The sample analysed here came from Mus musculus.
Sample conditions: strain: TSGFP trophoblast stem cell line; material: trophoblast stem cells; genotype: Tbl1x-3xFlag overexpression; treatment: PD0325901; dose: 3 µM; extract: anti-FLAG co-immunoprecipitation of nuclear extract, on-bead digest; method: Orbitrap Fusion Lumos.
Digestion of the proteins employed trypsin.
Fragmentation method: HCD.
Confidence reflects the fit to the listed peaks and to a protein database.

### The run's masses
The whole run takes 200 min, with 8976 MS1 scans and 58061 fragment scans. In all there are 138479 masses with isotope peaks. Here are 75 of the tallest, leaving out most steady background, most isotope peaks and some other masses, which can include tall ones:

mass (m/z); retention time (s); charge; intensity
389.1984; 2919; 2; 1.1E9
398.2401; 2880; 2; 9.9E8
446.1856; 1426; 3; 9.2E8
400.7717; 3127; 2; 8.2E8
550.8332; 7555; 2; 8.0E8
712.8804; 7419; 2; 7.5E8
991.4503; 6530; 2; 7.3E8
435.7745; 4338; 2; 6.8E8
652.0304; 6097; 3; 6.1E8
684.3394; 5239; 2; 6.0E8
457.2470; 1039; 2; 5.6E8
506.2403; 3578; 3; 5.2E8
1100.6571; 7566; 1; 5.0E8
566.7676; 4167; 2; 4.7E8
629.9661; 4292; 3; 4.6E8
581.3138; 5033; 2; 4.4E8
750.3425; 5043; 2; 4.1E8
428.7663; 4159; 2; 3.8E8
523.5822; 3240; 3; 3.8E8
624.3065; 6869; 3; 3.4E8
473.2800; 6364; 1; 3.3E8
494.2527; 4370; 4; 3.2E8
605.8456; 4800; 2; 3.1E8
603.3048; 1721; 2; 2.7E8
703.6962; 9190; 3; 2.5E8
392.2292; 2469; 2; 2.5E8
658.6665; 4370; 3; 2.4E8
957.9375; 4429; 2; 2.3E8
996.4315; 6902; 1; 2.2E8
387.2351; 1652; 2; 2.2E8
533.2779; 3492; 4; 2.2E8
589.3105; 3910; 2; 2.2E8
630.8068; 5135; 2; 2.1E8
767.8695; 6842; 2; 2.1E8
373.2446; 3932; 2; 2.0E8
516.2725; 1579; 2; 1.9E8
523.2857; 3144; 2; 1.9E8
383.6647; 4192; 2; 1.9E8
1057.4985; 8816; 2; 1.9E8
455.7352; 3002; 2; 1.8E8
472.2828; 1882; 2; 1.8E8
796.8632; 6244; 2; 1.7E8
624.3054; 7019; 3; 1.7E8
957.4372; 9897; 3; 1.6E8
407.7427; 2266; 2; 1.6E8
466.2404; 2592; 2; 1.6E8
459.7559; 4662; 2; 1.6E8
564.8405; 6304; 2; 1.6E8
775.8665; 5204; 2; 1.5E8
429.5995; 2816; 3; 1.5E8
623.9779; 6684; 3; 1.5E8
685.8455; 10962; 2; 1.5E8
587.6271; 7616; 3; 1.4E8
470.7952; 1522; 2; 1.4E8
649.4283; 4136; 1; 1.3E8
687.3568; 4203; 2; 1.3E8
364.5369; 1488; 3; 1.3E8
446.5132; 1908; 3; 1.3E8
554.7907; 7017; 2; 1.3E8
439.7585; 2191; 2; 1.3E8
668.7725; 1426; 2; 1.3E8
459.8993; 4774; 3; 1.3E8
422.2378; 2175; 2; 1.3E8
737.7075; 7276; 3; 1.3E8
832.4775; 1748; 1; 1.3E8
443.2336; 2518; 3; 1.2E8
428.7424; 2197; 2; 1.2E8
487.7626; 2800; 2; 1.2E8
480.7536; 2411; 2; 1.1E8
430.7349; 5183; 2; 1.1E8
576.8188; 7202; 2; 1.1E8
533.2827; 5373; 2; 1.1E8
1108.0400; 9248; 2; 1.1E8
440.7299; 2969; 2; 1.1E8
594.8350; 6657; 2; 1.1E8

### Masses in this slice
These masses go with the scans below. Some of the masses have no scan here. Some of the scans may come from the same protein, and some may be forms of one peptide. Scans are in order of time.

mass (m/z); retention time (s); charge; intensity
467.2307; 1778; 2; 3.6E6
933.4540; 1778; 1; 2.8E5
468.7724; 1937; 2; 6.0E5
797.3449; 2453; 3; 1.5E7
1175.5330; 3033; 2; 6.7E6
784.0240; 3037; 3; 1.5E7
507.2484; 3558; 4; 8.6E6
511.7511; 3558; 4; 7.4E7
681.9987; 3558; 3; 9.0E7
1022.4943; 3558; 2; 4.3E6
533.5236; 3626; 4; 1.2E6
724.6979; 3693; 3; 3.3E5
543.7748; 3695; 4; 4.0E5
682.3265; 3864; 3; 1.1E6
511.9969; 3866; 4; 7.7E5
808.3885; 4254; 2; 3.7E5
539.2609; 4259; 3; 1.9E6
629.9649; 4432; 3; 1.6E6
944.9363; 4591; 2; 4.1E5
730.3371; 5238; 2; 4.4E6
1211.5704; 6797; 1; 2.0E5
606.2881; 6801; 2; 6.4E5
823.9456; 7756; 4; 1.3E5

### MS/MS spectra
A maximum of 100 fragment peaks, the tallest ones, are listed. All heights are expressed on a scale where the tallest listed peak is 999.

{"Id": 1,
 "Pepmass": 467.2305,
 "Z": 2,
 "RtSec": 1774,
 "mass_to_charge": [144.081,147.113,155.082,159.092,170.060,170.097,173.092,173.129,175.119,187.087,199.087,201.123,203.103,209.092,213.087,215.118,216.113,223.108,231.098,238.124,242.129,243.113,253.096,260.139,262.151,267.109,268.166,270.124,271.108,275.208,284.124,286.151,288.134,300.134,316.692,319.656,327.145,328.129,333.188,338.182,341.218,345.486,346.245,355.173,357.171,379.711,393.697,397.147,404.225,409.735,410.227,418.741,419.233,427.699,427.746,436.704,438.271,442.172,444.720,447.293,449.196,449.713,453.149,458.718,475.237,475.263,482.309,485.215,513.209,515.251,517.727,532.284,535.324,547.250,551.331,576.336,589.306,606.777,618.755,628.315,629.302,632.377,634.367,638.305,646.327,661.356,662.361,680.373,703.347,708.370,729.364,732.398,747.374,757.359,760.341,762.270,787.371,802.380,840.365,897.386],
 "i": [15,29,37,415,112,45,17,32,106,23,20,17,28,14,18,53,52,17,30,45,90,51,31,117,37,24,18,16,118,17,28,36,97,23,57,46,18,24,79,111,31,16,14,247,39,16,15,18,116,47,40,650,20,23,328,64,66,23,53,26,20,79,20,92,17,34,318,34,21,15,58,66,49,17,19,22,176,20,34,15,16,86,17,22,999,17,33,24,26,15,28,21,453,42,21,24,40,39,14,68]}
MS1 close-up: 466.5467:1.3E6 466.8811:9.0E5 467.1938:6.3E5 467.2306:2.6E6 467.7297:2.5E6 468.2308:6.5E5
ID: WTGGGAAASR
Assignment confidence: 99%
From: Protease 1 (P15636, Achromobacter lyticus), a common contaminant
What each peak is:
ion	m/z
imm W	159.092
y1	175.119
a2	260.139
y2	262.151
b2-H2O	270.124
y7-H2O++	286.151
b2	288.134
b3-H2O	327.145
y3	333.188
y4	404.225
precursor-NH3++	458.718
y5	475.263
y6	532.284
y7	589.306
y8-H2O	628.315
y8-NH3	629.302
y8	646.327
y9-H2O	729.364
y9	747.374

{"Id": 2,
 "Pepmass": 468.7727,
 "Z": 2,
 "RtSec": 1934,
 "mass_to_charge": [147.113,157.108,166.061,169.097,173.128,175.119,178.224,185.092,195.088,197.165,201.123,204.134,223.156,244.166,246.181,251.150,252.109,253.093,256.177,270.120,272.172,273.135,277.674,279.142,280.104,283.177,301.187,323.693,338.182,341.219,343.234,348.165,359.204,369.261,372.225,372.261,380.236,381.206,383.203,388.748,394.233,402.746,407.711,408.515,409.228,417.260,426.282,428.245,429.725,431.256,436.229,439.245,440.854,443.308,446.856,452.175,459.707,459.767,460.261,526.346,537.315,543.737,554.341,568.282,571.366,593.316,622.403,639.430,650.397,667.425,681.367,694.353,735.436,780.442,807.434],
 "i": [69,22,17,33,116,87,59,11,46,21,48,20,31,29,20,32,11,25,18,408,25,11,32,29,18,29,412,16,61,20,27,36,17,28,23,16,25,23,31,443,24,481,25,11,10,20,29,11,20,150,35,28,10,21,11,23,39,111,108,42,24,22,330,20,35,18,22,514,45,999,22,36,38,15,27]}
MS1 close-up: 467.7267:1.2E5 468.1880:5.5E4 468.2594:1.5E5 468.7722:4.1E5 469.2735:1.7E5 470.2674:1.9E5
ID: RVLGQLHGG
Assignment confidence: 99%
From: Protease 1 (P15636, Achromobacter lyticus), a common contaminant
What each peak is:
ion	m/z
int. HG	195.088
int. LH-CO	223.156
int. LH	251.150
y3-H2O	252.109
b2	256.177
y3	270.120
b5++	277.674
b3	369.261
y4	383.203
b7-NH3++	394.233
b7++	402.746
b4	426.282
b8++	431.256
int. GQLH	436.229
precursor-H2O++	459.767
precursor-NH3++	460.261
a5	526.346
b5-NH3	537.315
b5	554.341
y6	568.282
a6	639.430
b6-NH3	650.397
b6	667.425
y7	681.367
y8	780.442

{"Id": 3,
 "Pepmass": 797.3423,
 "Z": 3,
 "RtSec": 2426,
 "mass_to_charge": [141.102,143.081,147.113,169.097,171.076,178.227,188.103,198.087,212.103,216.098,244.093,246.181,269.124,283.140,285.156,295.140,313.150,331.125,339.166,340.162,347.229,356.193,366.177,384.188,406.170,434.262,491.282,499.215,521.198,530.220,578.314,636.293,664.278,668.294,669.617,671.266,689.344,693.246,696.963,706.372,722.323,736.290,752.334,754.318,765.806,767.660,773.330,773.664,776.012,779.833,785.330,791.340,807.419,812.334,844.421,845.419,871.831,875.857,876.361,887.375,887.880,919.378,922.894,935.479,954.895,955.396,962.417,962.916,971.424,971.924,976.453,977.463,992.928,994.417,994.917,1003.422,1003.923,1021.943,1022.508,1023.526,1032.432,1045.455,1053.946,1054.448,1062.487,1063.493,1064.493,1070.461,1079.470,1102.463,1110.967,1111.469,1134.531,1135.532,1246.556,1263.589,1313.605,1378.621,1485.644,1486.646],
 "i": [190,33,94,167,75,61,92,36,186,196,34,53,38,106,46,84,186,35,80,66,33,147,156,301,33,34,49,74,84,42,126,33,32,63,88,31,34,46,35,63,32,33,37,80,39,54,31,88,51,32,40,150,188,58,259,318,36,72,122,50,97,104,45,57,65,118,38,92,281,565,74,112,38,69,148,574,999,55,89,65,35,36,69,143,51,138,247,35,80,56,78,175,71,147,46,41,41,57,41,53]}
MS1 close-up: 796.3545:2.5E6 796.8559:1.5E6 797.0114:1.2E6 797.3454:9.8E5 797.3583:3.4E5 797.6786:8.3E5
ID: APNTPASGANGDGSM(ox)SQTQSGSTVK and an aluminium ion in place of three protons (+23.958 Da), position not fixed by the fragments
Assignment confidence: 90%
From: Protease 1 (P15636, Achromobacter lyticus), a common contaminant
What each peak is:
ion	m/z
a2	141.102
y1	147.113
b2	169.097
int. ASG-H2O	198.087
int. ASG	216.098
y2	246.181
b3	283.140
int. PNT-H2O	295.140
int. PNT	313.150
y3	347.229
a4	356.193
b4-H2O	366.177
b4	384.188
y4	434.262
y5	491.282
y6	578.314
y7-NH3	689.344
y7	706.372
y24+++	773.664
precursor-CH4SO+++	776.012
precursor-H2O+++	791.340
y8	807.419
y16++	812.334
y18++	876.361
y9	935.479
y20++	955.396
y21-CH4SO++	971.924
y21-H2O++	994.917
y21++	1003.923
y10	1022.508
y22++	1054.448
y23-CH4SO++	1079.470
y23-H2O++	1102.463
y23++	1111.469
y13	1313.605

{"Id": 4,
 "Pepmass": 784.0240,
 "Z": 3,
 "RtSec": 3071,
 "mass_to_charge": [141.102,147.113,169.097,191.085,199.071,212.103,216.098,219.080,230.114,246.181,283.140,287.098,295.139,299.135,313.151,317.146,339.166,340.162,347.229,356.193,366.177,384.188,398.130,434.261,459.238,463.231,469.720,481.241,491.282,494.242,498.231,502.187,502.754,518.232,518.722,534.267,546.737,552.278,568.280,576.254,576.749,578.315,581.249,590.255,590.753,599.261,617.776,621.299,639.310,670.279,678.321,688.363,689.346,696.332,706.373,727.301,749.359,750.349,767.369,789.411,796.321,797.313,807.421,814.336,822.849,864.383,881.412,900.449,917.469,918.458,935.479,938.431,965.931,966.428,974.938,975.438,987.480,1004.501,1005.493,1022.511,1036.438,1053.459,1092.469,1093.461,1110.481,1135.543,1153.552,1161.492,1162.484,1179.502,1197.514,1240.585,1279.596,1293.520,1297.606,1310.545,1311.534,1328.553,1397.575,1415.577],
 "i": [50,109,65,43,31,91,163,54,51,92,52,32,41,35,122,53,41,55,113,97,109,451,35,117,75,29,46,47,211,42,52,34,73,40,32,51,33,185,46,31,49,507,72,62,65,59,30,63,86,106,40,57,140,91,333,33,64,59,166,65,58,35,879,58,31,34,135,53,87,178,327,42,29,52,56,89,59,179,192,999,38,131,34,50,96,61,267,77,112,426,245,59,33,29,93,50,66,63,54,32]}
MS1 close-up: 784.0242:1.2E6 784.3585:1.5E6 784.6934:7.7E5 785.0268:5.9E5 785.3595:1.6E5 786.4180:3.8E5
Compared with scan 3, the neutral mass is about 39.95 Da lighter. The peaks in common include scan 3's y3, y4, y5, y6, y7, y8, y9 and y10.
ID: APNTPASGANGDGSMSQTQSGSTVK
Assignment confidence: 85%
Runners-up: PANTPASGANGDGSMSQTQSGSTVK, probability 15%
The peaks leave doubt about the order of one residue pair.
From: Protease 1 (P15636, Achromobacter lyticus), a common contaminant
What each peak is (first sequence):
ion	m/z
a2	141.102
y1	147.113
b2	169.097
int. SM-CO	191.085
int. PN	212.103
int. NT	216.098
int. SM	219.080
int. QT	230.114
y2	246.181
b3	283.140
int. NGD	287.098
int. PNT-H2O	295.139
int. SQT-H2O	299.135
int. PNT	313.151
int. SQT	317.146
y3	347.229
a4	356.193
b4-H2O	366.177
b4	384.188
y4	434.261
y9-H2O++	459.238
b5-H2O	463.231
b5	481.241
y5	491.282
int. PASGAN	498.231
y10-H2O++	502.754
b6-H2O	534.267
b6	552.278
y11-H2O++	568.280
y6	578.315
b7-H2O	621.299
b7	639.310
b8-H2O	678.321
y7-H2O	688.363
y7-NH3	689.346
b8	696.332
y7	706.373
b9-H2O	749.359
b9-NH3	750.349
b9	767.369
y8-H2O	789.411
y8	807.421
b10-NH3	864.383
b10	881.412
y9-H2O	917.469
y9-NH3	918.458
y9	935.479
b11	938.431
y21-H2O++	974.938
y21-NH3++	975.438
y10-H2O	1004.501
y10-NH3	1005.493
y10	1022.511
b12-NH3	1036.438
b12	1053.459
b13-H2O	1092.469
b13-NH3	1093.461
b13	1110.481
y11-H2O	1135.543
y11	1153.552
b14-H2O	1179.502
b14	1197.514
y12	1240.585
y13-H2O	1279.596
y13	1297.606
b15-H2O	1310.545
b15-NH3	1311.534
b15	1328.553
b16-H2O	1397.575
b16	1415.577

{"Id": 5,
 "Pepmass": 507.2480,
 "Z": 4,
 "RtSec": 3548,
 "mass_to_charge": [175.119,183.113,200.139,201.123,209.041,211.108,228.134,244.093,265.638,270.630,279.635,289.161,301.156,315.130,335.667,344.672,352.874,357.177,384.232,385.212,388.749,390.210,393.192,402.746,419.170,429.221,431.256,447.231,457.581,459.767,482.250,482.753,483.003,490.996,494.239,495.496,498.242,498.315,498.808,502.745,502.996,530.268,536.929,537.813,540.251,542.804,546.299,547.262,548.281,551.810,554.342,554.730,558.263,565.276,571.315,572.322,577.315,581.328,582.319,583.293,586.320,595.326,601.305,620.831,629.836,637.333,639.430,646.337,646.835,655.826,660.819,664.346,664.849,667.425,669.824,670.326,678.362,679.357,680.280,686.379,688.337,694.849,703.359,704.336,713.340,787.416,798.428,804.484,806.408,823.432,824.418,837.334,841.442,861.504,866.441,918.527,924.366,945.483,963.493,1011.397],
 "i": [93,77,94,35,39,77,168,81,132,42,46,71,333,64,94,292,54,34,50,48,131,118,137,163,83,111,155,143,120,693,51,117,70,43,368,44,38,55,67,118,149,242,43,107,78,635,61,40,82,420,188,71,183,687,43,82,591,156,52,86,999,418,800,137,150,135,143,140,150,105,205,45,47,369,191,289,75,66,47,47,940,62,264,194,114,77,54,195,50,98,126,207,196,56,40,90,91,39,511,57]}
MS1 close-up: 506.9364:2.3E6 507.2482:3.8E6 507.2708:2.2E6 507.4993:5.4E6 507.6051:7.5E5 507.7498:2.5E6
Against scan 2, this peptide measures about 1089.43 Da heavier. Shared peaks include scan 2's b5, b6, b7++ and b8++.
ID: RVLGQLHGGPSSC(mmts)SAT(-h2o)GTNR
Assignment confidence: 90%
From: Protease 1 (P15636, Achromobacter lyticus), a common contaminant
What each peak is:
ion	m/z
y1	175.119
y5++	265.638
y2	289.161
y6++	301.156
y7-H2O++	335.667
y7++	344.672
y3	390.210
b7++	402.746
y8++	419.170
y4-H2O	429.221
b8++	431.256
y4	447.231
b9++	459.767
precursor-H2O++++	502.745
precursor-NH3++++	502.996
y5	530.268
b11-H2O++	542.804
b11++	551.810
b5	554.342
y11++	554.730
y6-H2O	583.293
b12-H2O++	586.320
b12++	595.326
y6	601.305
a6	639.430
b13-H2O++	660.819
b6	667.425
b13++	669.824
y7-H2O	670.326
y14++	680.280
y7	688.337
b14-H2O++	704.336
b14++	713.340
b7	804.484
y8	837.334
b8	861.504
b9	918.527
y9	924.366
y10	1011.397

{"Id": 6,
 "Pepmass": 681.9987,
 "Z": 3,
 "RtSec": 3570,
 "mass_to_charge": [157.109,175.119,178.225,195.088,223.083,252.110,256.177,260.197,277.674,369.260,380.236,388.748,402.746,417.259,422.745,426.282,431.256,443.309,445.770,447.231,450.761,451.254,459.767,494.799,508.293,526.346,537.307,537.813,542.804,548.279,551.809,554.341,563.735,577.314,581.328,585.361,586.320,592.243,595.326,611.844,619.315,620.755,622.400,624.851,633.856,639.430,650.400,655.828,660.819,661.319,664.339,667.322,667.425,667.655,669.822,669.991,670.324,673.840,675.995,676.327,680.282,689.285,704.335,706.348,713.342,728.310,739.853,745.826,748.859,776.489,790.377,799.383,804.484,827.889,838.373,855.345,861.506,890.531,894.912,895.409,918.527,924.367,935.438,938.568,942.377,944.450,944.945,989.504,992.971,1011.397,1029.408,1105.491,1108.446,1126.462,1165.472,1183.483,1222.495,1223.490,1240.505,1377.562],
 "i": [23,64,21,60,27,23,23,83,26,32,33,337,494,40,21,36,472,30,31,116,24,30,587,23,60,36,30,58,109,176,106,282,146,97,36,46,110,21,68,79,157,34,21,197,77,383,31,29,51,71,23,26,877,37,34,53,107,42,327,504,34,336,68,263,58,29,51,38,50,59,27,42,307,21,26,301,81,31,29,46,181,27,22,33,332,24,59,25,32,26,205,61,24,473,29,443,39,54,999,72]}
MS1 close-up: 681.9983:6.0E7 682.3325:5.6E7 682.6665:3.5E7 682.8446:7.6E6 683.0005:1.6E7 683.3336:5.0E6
Against scan 5, the neutral mass is about 18.01 Da heavier. Shared peaks include that scan's b9, b9++, b11++, b12++, b13++, b14++, y1 and y4. Shifted by that mass: that scan's y5 to 548.279, y6 to 619.315, y7 to 706.348, y8 to 855.345, y9 to 942.377.
ID: RVLGQLHGGPSSC(mmts)SATGTNR
Assignment confidence: 99%
From: Protease 1 (P15636, Achromobacter lyticus), a common contaminant
What each peak is:
ion	m/z
y1-H2O	157.109
y1	175.119
int. HG	195.088
int. HGG	252.110
b2	256.177
b5++	277.674
b3	369.260
b7++	402.746
b8-NH3++	422.745
b4	426.282
b8++	431.256
y4	447.231
b9-H2O++	450.761
b9-NH3++	451.254
b9++	459.767
b10++	508.293
a5	526.346
b11-H2O++	542.804
y5	548.279
b11++	551.809
b5	554.341
y11++	563.735
b12-H2O++	586.320
y12++	592.243
b12++	595.326
y6	619.315
y13++	620.755
a6	639.430
b6-NH3	650.400
b13-H2O++	660.819
b13-H2O++ isotope	661.319
b6	667.425
b13++	669.822
precursor-H2O+++	675.995
precursor-NH3+++	676.327
y14-H2O++	680.282
y14++	689.285
b14-H2O++	704.335
y7	706.348
b14++	713.342
b15-H2O++	739.853
y15++	745.826
b15++	748.859
a7	776.489
b16-H2O++	790.377
b16++	799.383
b7	804.484
b17++	827.889
y17++	838.373
y8	855.345
b8	861.506
a9	890.531
y18++	894.912
y18++ isotope	895.409
b9	918.527
y9-H2O	924.367
b19++	935.438
y9	942.377
y19++	944.450
y10-H2O	1011.397
y10	1029.408
y11-H2O	1108.446
y11	1126.462
y12-H2O	1165.472
y12	1183.483
y13-H2O	1222.495
y13-H2O isotope	1223.490
y13	1240.505
y14	1377.562

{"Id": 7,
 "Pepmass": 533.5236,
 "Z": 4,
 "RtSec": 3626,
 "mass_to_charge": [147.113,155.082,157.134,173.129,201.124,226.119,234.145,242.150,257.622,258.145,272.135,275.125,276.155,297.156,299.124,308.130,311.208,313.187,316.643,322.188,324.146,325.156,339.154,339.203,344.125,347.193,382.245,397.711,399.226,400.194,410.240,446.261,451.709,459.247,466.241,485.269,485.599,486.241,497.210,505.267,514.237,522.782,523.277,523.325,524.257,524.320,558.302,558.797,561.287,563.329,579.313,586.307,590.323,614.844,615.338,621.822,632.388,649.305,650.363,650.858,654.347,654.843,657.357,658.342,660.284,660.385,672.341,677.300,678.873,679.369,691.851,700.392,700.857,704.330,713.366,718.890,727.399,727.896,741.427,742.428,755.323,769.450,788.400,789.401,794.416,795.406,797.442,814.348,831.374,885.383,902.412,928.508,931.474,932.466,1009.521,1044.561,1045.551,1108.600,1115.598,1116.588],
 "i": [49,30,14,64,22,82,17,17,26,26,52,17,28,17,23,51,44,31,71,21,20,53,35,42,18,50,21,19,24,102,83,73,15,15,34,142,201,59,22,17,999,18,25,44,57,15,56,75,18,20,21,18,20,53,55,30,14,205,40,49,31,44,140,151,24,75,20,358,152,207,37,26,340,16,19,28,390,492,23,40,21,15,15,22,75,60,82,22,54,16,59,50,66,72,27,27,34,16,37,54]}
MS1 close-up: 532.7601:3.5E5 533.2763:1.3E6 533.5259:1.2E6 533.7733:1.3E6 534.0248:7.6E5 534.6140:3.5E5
ID: RDQNYPGAIAIHHPNVAEK as its M+1 isotope
Assignment confidence: 80%
From: Protease 1 (P15636, Achromobacter lyticus), a common contaminant, if the peptide is right
What each peak is:
ion	m/z
y1	147.113
int. PG	155.082
int. PGA	226.119
int. GAI	242.150
b4++	257.622
y2-H2O	258.145
b2	272.135
int. HH	275.125
y2	276.155
int. GAIA	313.187
int. AIH	322.188
b5++	339.154
int. PGAI	339.203
y3	347.193
y7++	397.711
b3	400.194
int. PGAIA	410.240
y4	446.261
b8++	451.709
int. AIHH	459.247
y8++	466.241
y14+++	485.269
y14+++ isotope	485.599
a4	486.241
b4-NH3	497.210
b4	514.237
y9++	522.782
int. PGAIAI	523.325
y10++	558.302
y11++	614.844
a5	649.305
y12++	650.363
y6	657.357
b5	677.300
y13++	678.873
y13++ isotope	679.369
y14-NH3++	718.890
y14++	727.399
y14++ isotope	727.896
y7	794.416
b7-NH3	814.348
b7	831.374
b8-NH3	885.383
b8	902.412
y8	931.474
y9	1044.561
y10	1115.598

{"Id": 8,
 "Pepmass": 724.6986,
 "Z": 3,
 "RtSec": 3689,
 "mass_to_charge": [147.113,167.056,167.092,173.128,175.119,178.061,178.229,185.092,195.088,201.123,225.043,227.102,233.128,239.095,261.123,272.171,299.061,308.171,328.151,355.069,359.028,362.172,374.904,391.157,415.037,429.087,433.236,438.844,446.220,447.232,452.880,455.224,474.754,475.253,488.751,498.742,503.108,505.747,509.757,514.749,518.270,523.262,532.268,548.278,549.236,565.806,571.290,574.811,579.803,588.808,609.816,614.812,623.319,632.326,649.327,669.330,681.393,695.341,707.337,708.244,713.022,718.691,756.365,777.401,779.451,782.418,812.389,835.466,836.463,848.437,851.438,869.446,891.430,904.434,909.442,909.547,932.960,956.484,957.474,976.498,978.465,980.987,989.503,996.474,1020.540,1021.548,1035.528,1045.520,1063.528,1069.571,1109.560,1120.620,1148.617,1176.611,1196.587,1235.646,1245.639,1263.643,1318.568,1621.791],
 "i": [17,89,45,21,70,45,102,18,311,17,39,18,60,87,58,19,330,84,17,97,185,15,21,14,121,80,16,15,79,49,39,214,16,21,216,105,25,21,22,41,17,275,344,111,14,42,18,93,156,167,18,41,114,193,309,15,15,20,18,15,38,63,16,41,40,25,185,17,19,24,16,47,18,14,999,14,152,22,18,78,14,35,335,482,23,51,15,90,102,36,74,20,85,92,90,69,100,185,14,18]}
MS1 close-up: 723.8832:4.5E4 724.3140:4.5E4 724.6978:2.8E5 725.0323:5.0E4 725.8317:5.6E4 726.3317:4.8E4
ID: GHLSRPEAQSLSPYTTSANR
Assignment confidence: 99%
From: Metastasis-associated protein MTA2 (Mta2, Q9R190)
What each peak is:
ion	m/z
a2	167.092
int. LS-CO	173.128
y1	175.119
int. SP	185.092
b2	195.088
int. LS	201.123
int. PE	227.102
int. PY-CO	233.128
int. PY	261.123
b3	308.171
int. PYT	362.172
y8-H2O++	446.220
y4	447.232
y8++	455.224
b9++	488.751
y9++	498.742
b10-H2O++	523.262
b10++	532.268
y5	548.278
b11-H2O++	579.803
b11++	588.808
b12-H2O++	623.319
b12++	632.326
y6	649.327
precursor-H2O+++	718.691
b7	777.401
y7	812.389
b8	848.437
y8-H2O	891.430
y8	909.442
y17++	932.960
b9	976.498
y9-H2O	978.465
y18-NH3++	980.987
y18++	989.503
y9	996.474
a10	1035.528
b10-H2O	1045.520
b10	1063.528
y10	1109.560
a11	1148.617
b11	1176.611
y11	1196.587
a12	1235.646
b12-H2O	1245.639
b12	1263.643
y15	1621.791

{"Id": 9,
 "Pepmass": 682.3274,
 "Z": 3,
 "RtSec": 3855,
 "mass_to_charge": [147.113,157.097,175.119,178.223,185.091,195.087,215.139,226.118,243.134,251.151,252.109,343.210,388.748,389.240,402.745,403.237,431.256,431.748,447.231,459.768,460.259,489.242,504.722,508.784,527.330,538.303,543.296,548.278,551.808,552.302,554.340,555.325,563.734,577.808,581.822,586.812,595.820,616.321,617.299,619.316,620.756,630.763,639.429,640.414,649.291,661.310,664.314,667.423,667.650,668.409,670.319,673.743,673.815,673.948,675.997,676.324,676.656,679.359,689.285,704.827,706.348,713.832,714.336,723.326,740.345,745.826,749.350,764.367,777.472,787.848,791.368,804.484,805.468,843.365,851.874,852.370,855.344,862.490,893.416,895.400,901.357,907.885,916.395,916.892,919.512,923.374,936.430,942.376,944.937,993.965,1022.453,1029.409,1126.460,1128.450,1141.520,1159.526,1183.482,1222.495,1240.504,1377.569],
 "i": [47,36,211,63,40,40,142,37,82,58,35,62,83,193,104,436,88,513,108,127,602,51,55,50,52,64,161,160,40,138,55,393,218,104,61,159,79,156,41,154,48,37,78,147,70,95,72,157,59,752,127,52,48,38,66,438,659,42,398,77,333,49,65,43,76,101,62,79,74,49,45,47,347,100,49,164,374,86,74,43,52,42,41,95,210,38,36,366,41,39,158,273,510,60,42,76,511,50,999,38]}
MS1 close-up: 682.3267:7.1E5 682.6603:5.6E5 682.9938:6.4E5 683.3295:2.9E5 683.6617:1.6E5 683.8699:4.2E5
Relative to scan 6, the neutral mass is about 0.99 Da heavier. The peaks in common include scan 6's y11, y11++, y12, y13, y13++, y14, y14++ and y15++. Moved by the same mass, divided by the ion's charge: that scan's b5 to 555.325, b6 to 668.409, b7 to 805.468, b7++ to 403.237, b8 to 862.490.
ID: RVLGQ(deam)LHGGPSSC(mmts)SATGTNR
Assignment confidence: 95%
From: Protease 1 (P15636, Achromobacter lyticus), a common contaminant
What each peak is:
ion	m/z
int. PS-CO	157.097
y1	175.119
int. PS	185.091
int. HG	195.087
int. Q(deam)L-CO	215.139
int. Q(deam)L	243.134
int. LH	251.151
int. HGG	252.109
b7++	403.237
b8++	431.748
y4	447.231
b9++	460.259
b10++	508.784
a5	527.330
b5-NH3	538.303
b11-H2O++	543.296
y5	548.278
b11++	552.302
b5	555.325
y11++	563.734
b12-H2O++	586.812
b12++	595.820
y6	619.316
y13++	620.756
a6	640.414
b13-H2O++	661.310
b6	668.409
b13++	670.319
precursor-H2O+++	676.324
precursor-NH3+++	676.656
y14++	689.285
b14-H2O++	704.827
y7	706.348
b14++	713.832
b14++ isotope	714.336
b15-H2O++	740.345
y15++	745.826
b15++	749.350
a7	777.472
b16-NH3++	791.368
b7	805.468
y8	855.344
b8	862.490
y18++	895.400
b9	919.512
y19-NH3++	936.430
y9	942.376
y19++	944.937
y10	1029.409
y11	1126.460
y12	1183.482
y13-H2O	1222.495
y13	1240.504
y14	1377.569

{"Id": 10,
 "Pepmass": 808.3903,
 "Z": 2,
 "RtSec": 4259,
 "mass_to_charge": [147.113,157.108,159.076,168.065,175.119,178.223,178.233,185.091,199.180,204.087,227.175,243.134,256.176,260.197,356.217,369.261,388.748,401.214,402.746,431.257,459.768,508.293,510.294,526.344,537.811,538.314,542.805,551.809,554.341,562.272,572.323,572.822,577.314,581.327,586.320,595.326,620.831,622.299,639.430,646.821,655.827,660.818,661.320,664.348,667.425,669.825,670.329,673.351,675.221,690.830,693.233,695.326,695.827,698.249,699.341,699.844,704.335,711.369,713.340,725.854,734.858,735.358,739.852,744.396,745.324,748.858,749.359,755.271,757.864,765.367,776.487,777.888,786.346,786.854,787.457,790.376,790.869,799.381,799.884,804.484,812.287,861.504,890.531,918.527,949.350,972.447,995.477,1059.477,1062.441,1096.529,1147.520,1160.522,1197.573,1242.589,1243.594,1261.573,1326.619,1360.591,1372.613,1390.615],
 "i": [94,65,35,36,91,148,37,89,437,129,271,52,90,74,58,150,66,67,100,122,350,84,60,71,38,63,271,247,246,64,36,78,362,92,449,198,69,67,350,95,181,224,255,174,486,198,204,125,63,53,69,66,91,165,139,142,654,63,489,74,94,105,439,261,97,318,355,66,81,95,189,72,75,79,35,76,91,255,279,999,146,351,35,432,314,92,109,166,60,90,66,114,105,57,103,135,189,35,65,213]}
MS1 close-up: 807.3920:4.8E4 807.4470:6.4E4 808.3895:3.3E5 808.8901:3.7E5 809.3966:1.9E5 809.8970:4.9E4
Relative to scan 6, this peptide measures about 428.21 Da lighter. The peaks in common include scan 6's b9, b9++, b10++, b11++, b12++, b13++, b14++ and b15++. Moved by the same mass: that scan's y11 to 698.249 (y7 here), y12 to 755.271 (y8 here), y13 to 812.287 (y9 here), y14 to 949.350 (y10 here).
ID: RVLGQLHGGPSSC(mmts)SAT
Assignment confidence: 99%
From: Protease 1 (P15636, Achromobacter lyticus), a common contaminant
What each peak is:
ion	m/z
int. SA	159.076
int. PS	185.091
b2	256.176
b3	369.261
b8++	431.257
b9++	459.768
b10++	508.293
a5	526.344
b11-H2O++	542.805
b11++	551.809
b5	554.341
b12-H2O++	586.320
b12++	595.326
a6	639.430
b13-H2O++	660.818
b13-H2O++ isotope	661.320
b6	667.425
b13++	669.825
b13++ isotope	670.329
y7	698.249
b14-H2O++	704.335
b14++	713.340
b15-H2O++	739.852
b15++	748.858
b15++ isotope	749.359
y8	755.271
a7	776.487
b7-NH3	787.457
precursor-H2O++	799.381
precursor-H2O++ isotope	799.884
b7	804.484
y9	812.287
b8	861.504
a9	890.531
b9	918.527
y10	949.350
y11	1062.441
y14	1360.591

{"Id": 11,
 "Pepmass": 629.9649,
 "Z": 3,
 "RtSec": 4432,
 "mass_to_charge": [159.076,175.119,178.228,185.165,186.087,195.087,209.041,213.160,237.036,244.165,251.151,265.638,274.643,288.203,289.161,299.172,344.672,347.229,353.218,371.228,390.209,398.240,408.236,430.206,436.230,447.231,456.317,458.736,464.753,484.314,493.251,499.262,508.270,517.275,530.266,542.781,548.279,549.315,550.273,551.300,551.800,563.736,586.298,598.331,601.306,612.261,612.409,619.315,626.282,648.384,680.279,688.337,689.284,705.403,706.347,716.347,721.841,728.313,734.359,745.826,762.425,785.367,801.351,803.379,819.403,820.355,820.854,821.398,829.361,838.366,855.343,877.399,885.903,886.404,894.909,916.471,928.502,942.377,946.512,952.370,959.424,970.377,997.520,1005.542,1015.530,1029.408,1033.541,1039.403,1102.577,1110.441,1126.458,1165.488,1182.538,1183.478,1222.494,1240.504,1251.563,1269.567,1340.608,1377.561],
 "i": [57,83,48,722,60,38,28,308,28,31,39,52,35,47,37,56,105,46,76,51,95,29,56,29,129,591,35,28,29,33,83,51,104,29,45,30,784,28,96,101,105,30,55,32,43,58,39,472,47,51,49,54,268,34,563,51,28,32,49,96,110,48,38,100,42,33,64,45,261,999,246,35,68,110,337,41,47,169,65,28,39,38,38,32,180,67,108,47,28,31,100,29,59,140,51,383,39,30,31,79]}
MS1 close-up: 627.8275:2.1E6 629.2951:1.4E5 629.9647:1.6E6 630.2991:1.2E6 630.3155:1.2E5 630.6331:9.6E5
Compared with scan 6, this peptide measures about 156.10 Da lighter. The peaks in common include that scan's y11++, y12, y13, y14, y14++, y15++, y17++ and y18++. Shifted by that mass: that scan's b3 to 213.160 (b2 here), b5 to 398.240 (b4 here), b7 to 648.384 (b6 here), b8 to 705.403 (b7 here), b9 to 762.425 (b8 here).
ID: VLGQLHGGPSSC(mmts)SATGTNR
Assignment confidence: 99%
From: Protease 1 (P15636, Achromobacter lyticus), a common contaminant
What each peak is:
ion	m/z
int. SA	159.076
y1	175.119
a2	185.165
int. GQ	186.087
int. HG	195.087
int. SC(mmts)-CO	209.041
b2	213.160
int. SC(mmts)	237.036
int. LH	251.151
y5-H2O++	265.638
y5++	274.643
y2	289.161
int. LGQ	299.172
y7-H2O++	344.672
y3	390.209
b4	398.240
y4-NH3	430.206
int. GQLH	436.230
y4	447.231
b10-H2O++	464.753
b11-H2O++	508.270
b11++	517.275
y5-H2O	530.266
y5	548.279
y11++	563.736
y6-H2O	601.306
y6	619.315
b13-H2O++	626.282
b6	648.384
y14-H2O++	680.279
y7-H2O	688.337
y14++	689.284
b7	705.403
y7	706.347
y15++	745.826
b8	762.425
y17-H2O++	829.361
y17++	838.366
y8	855.343
y18-H2O++	885.903
y18-H2O++ isotope	886.404
y18++	894.909
b10-H2O	928.502
y9	942.377
b10	946.512
a11	1005.542
b11-H2O	1015.530
y10	1029.408
b11	1033.541
y11	1126.458
b12	1182.538
y12	1183.478
y13-H2O	1222.494
y13	1240.504
b13-H2O	1251.563
b13	1269.567
b14	1340.608
y14	1377.561

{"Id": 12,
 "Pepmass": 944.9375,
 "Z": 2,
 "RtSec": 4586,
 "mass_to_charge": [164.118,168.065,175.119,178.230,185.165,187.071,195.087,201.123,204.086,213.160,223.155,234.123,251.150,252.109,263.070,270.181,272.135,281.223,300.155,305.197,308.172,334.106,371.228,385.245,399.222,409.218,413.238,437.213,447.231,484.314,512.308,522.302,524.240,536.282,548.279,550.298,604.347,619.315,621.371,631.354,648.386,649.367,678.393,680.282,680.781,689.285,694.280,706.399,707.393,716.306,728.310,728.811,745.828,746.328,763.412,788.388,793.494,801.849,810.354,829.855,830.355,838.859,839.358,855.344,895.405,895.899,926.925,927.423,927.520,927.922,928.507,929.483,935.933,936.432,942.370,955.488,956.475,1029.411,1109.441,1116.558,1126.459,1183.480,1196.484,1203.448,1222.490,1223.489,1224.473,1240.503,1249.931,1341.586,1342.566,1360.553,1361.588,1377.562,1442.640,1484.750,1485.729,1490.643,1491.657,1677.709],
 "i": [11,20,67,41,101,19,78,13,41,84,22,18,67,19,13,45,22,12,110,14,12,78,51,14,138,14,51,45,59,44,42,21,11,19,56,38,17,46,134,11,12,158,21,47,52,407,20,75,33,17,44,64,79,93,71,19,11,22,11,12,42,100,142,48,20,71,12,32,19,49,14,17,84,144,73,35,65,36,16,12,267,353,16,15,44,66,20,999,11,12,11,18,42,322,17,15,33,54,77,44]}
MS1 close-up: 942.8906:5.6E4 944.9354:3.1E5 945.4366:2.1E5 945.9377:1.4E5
Compared with scan 11, the neutral mass is about 0.99 Da heavier. Recurring here: that scan's y9, y10, y11, y12, y13, y14, y14++ and y15++. Moved by the same mass, divided by the ion's charge: that scan's b4 to 399.222, b6 to 649.367, b8 to 763.412, b14 to 1341.586, y17++ to 838.859.
ID: VLGQ(deam)LHGGPSSC(mmts)SATGTNR
Assignment confidence: 99%
From: Protease 1 (P15636, Achromobacter lyticus), a common contaminant
What each peak is:
ion	m/z
y1	175.119
a2	185.165
int. GQ(deam)	187.071
int. HG	195.087
b2	213.160
int. LH-CO	223.155
int. LH	251.150
int. HGG	252.109
b3	270.181
y2-NH3	272.135
int. LGQ(deam)	300.155
int. LHG	308.172
a4	371.228
b4	399.222
int. LGQ(deam)L	413.238
int. GQ(deam)LH	437.213
y4	447.231
a5	484.314
b5	512.308
y5	548.279
y6	619.315
a6	621.371
b6-H2O	631.354
b6	649.367
y14-H2O++	680.282
y14-H2O++ isotope	680.781
y14++	689.285
y15++	745.828
y15++ isotope	746.328
b8	763.412
y16++	810.354
y17-H2O++	829.855
y17++	838.859
y17++ isotope	839.358
y8	855.344
y18++	895.405
b10-H2O	929.483
precursor-H2O++	935.933
precursor-H2O++ isotope	936.432
y9	942.370
y10	1029.411
y11-NH3	1109.441
y11	1126.459
y12	1183.480
y13-H2O	1222.490
y13	1240.503
b14	1341.586
y14	1377.562
b15	1442.640
y15	1490.643
y15 isotope	1491.657

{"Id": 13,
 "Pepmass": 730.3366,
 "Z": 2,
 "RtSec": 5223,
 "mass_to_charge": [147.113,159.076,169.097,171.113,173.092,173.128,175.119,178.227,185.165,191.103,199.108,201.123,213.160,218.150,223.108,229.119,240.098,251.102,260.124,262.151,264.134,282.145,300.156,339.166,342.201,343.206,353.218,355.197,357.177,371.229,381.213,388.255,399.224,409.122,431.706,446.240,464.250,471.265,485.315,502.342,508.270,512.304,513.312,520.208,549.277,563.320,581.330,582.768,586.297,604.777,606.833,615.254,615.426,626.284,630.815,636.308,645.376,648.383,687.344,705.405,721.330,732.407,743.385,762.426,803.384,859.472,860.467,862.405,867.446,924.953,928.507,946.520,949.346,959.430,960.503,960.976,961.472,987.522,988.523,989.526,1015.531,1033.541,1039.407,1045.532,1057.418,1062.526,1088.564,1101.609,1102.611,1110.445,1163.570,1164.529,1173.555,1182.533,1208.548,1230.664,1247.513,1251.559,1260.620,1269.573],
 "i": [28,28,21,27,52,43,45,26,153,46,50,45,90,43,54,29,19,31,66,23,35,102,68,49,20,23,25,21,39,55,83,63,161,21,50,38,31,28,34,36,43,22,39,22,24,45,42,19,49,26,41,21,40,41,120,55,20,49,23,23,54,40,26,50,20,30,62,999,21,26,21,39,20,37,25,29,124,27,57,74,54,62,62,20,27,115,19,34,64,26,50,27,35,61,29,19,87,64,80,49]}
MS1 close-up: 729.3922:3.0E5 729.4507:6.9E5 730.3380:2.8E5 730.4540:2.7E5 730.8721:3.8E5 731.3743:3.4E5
Relative to scan 10, this peptide measures about 156.11 Da lighter. Shared peaks include that scan's y10. Moved by the same mass: scan 10's b3 to 213.160 (b2 here), b7 to 648.383 (b6 here), b8 to 705.405 (b7 here), b9 to 762.426 (b8 here).
ID: VLGQLHGGPSSC(mmts)SAT
Assignment confidence: 99%
From: Protease 1 (P15636, Achromobacter lyticus), a common contaminant
What each peak is:
ion	m/z
y2-H2O	173.092
a2	185.165
y2	191.103
b2	213.160
y3-H2O	260.124
b4-NH3	381.213
y4-H2O	409.122
b11-H2O++	508.270
b12-H2O++	582.768
y13-H2O++	615.254
b13-H2O++	626.284
b6	648.383
b7	705.405
precursor-H2O++	721.330
b8	762.426
b9	859.472
b10-H2O	928.507
y10	949.346
b11-H2O	1015.531
b11	1033.541
b12-H2O	1164.529
b12	1182.533
y13	1247.513
b13-H2O	1251.559
b13	1269.573

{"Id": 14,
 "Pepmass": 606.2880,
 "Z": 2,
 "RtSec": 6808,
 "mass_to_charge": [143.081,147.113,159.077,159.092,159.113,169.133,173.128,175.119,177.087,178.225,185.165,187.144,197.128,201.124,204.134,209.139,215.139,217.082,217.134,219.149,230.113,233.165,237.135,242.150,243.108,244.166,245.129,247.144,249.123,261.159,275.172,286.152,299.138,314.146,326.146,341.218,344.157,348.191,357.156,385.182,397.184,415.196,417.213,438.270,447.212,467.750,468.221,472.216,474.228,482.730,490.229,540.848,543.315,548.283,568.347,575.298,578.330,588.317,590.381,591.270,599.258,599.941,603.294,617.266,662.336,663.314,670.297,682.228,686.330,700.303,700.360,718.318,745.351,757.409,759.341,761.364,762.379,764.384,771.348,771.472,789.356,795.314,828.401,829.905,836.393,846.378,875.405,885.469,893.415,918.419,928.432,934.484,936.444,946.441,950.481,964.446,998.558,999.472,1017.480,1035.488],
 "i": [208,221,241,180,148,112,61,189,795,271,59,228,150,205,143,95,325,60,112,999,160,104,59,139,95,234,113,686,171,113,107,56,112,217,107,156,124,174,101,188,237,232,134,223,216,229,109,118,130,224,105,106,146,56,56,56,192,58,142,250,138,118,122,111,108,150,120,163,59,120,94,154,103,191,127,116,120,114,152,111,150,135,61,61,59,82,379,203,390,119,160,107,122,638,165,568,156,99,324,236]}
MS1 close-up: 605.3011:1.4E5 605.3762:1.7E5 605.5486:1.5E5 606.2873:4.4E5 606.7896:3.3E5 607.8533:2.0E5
ID: VFTSWTGGGAAAS
Assignment confidence: 99%
From: Protease 1 (P15636, Achromobacter lyticus), a common contaminant
What each peak is:
ion	m/z
int. AA	143.081
y2-H2O	159.077
imm W	159.092
y2	177.087
a2	219.149
y3-H2O	230.113
int. GGGA	243.108
b2	247.144
int. FT	249.123
b3	348.191
y6-H2O	415.196
b4-H2O	417.213
y7-H2O	472.216
y7	490.229
y8	591.270
b5-H2O	603.294
y9-H2O	759.341
b7-H2O	761.364
b8	836.393
y10-H2O	846.378
b9-H2O	875.405
b9	893.415
b10-H2O	946.441
b10	964.446
b11-H2O	1017.480
b11	1035.488

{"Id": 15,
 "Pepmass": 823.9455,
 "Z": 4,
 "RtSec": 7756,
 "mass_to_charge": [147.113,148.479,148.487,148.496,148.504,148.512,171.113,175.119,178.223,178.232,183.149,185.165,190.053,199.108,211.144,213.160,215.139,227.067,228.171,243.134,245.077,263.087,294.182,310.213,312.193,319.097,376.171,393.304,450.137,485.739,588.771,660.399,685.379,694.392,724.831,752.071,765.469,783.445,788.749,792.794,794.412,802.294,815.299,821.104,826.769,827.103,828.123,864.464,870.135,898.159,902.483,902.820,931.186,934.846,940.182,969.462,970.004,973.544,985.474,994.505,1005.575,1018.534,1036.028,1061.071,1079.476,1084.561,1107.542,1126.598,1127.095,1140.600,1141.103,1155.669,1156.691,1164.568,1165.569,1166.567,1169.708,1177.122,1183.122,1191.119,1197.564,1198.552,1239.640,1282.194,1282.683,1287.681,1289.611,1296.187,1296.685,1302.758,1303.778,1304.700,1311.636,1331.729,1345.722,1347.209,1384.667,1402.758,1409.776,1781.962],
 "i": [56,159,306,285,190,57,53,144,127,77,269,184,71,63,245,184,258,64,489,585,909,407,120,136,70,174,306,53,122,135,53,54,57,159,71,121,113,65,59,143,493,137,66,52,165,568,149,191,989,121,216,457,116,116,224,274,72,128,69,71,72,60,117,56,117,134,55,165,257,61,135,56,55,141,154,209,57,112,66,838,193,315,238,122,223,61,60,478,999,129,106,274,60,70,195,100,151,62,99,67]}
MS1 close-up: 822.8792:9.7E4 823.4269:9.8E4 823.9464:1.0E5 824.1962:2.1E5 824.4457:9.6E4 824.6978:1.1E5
ID: VKPTLMTVRPPVPLPASSHPASTNEPIVLED
Assignment confidence: 90%
From: Metastasis-associated protein MTA2 (Mta2, Q9R190)
What each peak is:
ion	m/z
b2-NH3	211.144
b2	228.171
y2-H2O	245.077
y2	263.087
int. PPV	294.182
int. VPL	310.213
int. PTL	312.193
y3	376.171
b12++	660.399
y6	685.379
b14++	765.469
b25+++	870.135
b26+++	902.483
b26+++ isotope	902.820
b27+++	940.182
b25-NH3++	1296.187
b25-NH3++ isotope	1296.685
b12-NH3	1302.758
b25++	1304.700
b27++	1409.776

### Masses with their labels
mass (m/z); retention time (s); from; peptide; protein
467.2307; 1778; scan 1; WTGGGAAASR; Protease 1 (P15636) of Achromobacter lyticus, a contaminant
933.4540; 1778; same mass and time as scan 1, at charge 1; WTGGGAAASR; Protease 1 (P15636) of Achromobacter lyticus, a contaminant
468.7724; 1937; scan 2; RVLGQLHGG; Protease 1 (P15636) of Achromobacter lyticus, a contaminant
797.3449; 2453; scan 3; APNTPASGANGDGSM(ox)SQTQSGSTVK with an aluminium ion in place of three protons (+23.958 Da) (unlocalised); Protease 1 (P15636) of Achromobacter lyticus, a contaminant
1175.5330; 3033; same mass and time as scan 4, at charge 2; APNTPASGANGDGSMSQTQSGSTVK; Protease 1 (P15636) of Achromobacter lyticus, a contaminant
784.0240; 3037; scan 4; APNTPASGANGDGSMSQTQSGSTVK; Protease 1 (P15636) of Achromobacter lyticus, a contaminant
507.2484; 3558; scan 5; RVLGQLHGGPSSC(mmts)SAT(-h2o)GTNR; Protease 1 (P15636) of Achromobacter lyticus, a contaminant
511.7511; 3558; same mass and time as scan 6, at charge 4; RVLGQLHGGPSSC(mmts)SATGTNR; Protease 1 (P15636) of Achromobacter lyticus, a contaminant
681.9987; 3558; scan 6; RVLGQLHGGPSSC(mmts)SATGTNR; Protease 1 (P15636) of Achromobacter lyticus, a contaminant
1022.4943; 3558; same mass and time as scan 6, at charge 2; RVLGQLHGGPSSC(mmts)SATGTNR; Protease 1 (P15636) of Achromobacter lyticus, a contaminant
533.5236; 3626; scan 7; RDQNYPGAIAIHHPNVAEK as its M+1 isotope (uncertain); Protease 1 (P15636) of Achromobacter lyticus, a contaminant, if the peptide is right
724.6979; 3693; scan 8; GHLSRPEAQSLSPYTTSANR; Mta2
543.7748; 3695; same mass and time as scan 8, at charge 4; GHLSRPEAQSLSPYTTSANR; Mta2
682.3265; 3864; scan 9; RVLGQ(deam)LHGGPSSC(mmts)SATGTNR; Protease 1 (P15636) of Achromobacter lyticus, a contaminant
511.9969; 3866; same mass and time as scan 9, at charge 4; RVLGQ(deam)LHGGPSSC(mmts)SATGTNR; Protease 1 (P15636) of Achromobacter lyticus, a contaminant
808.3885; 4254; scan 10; RVLGQLHGGPSSC(mmts)SAT; Protease 1 (P15636) of Achromobacter lyticus, a contaminant
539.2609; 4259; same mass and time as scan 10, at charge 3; RVLGQLHGGPSSC(mmts)SAT; Protease 1 (P15636) of Achromobacter lyticus, a contaminant
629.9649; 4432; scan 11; VLGQLHGGPSSC(mmts)SATGTNR; Protease 1 (P15636) of Achromobacter lyticus, a contaminant
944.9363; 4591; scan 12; VLGQ(deam)LHGGPSSC(mmts)SATGTNR; Protease 1 (P15636) of Achromobacter lyticus, a contaminant
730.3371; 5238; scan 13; VLGQLHGGPSSC(mmts)SAT; Protease 1 (P15636) of Achromobacter lyticus, a contaminant
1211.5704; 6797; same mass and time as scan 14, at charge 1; VFTSWTGGGAAAS; Protease 1 (P15636) of Achromobacter lyticus, a contaminant
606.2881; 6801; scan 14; VFTSWTGGGAAAS; Protease 1 (P15636) of Achromobacter lyticus, a contaminant
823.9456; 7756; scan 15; VKPTLMTVRPPVPLPASSHPASTNEPIVLED; Mta2

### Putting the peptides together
- Scans 1, 2, 3, 4, 5, 6, 9, 10, 11, 12, 13 and 14: 8 peptides of Protease 1 (P15636, Achromobacter lyticus), a common contaminant. These scans cover residues 287-311, 409-428 and 435-448 of its 653 residues. Scan 7 may belong here too.
- Scans 8 and 15: 2 peptides of Metastasis-associated protein MTA2 (Mta2, Q9R190). These scans cover residues 424-443 and 638-668 of its 668 residues.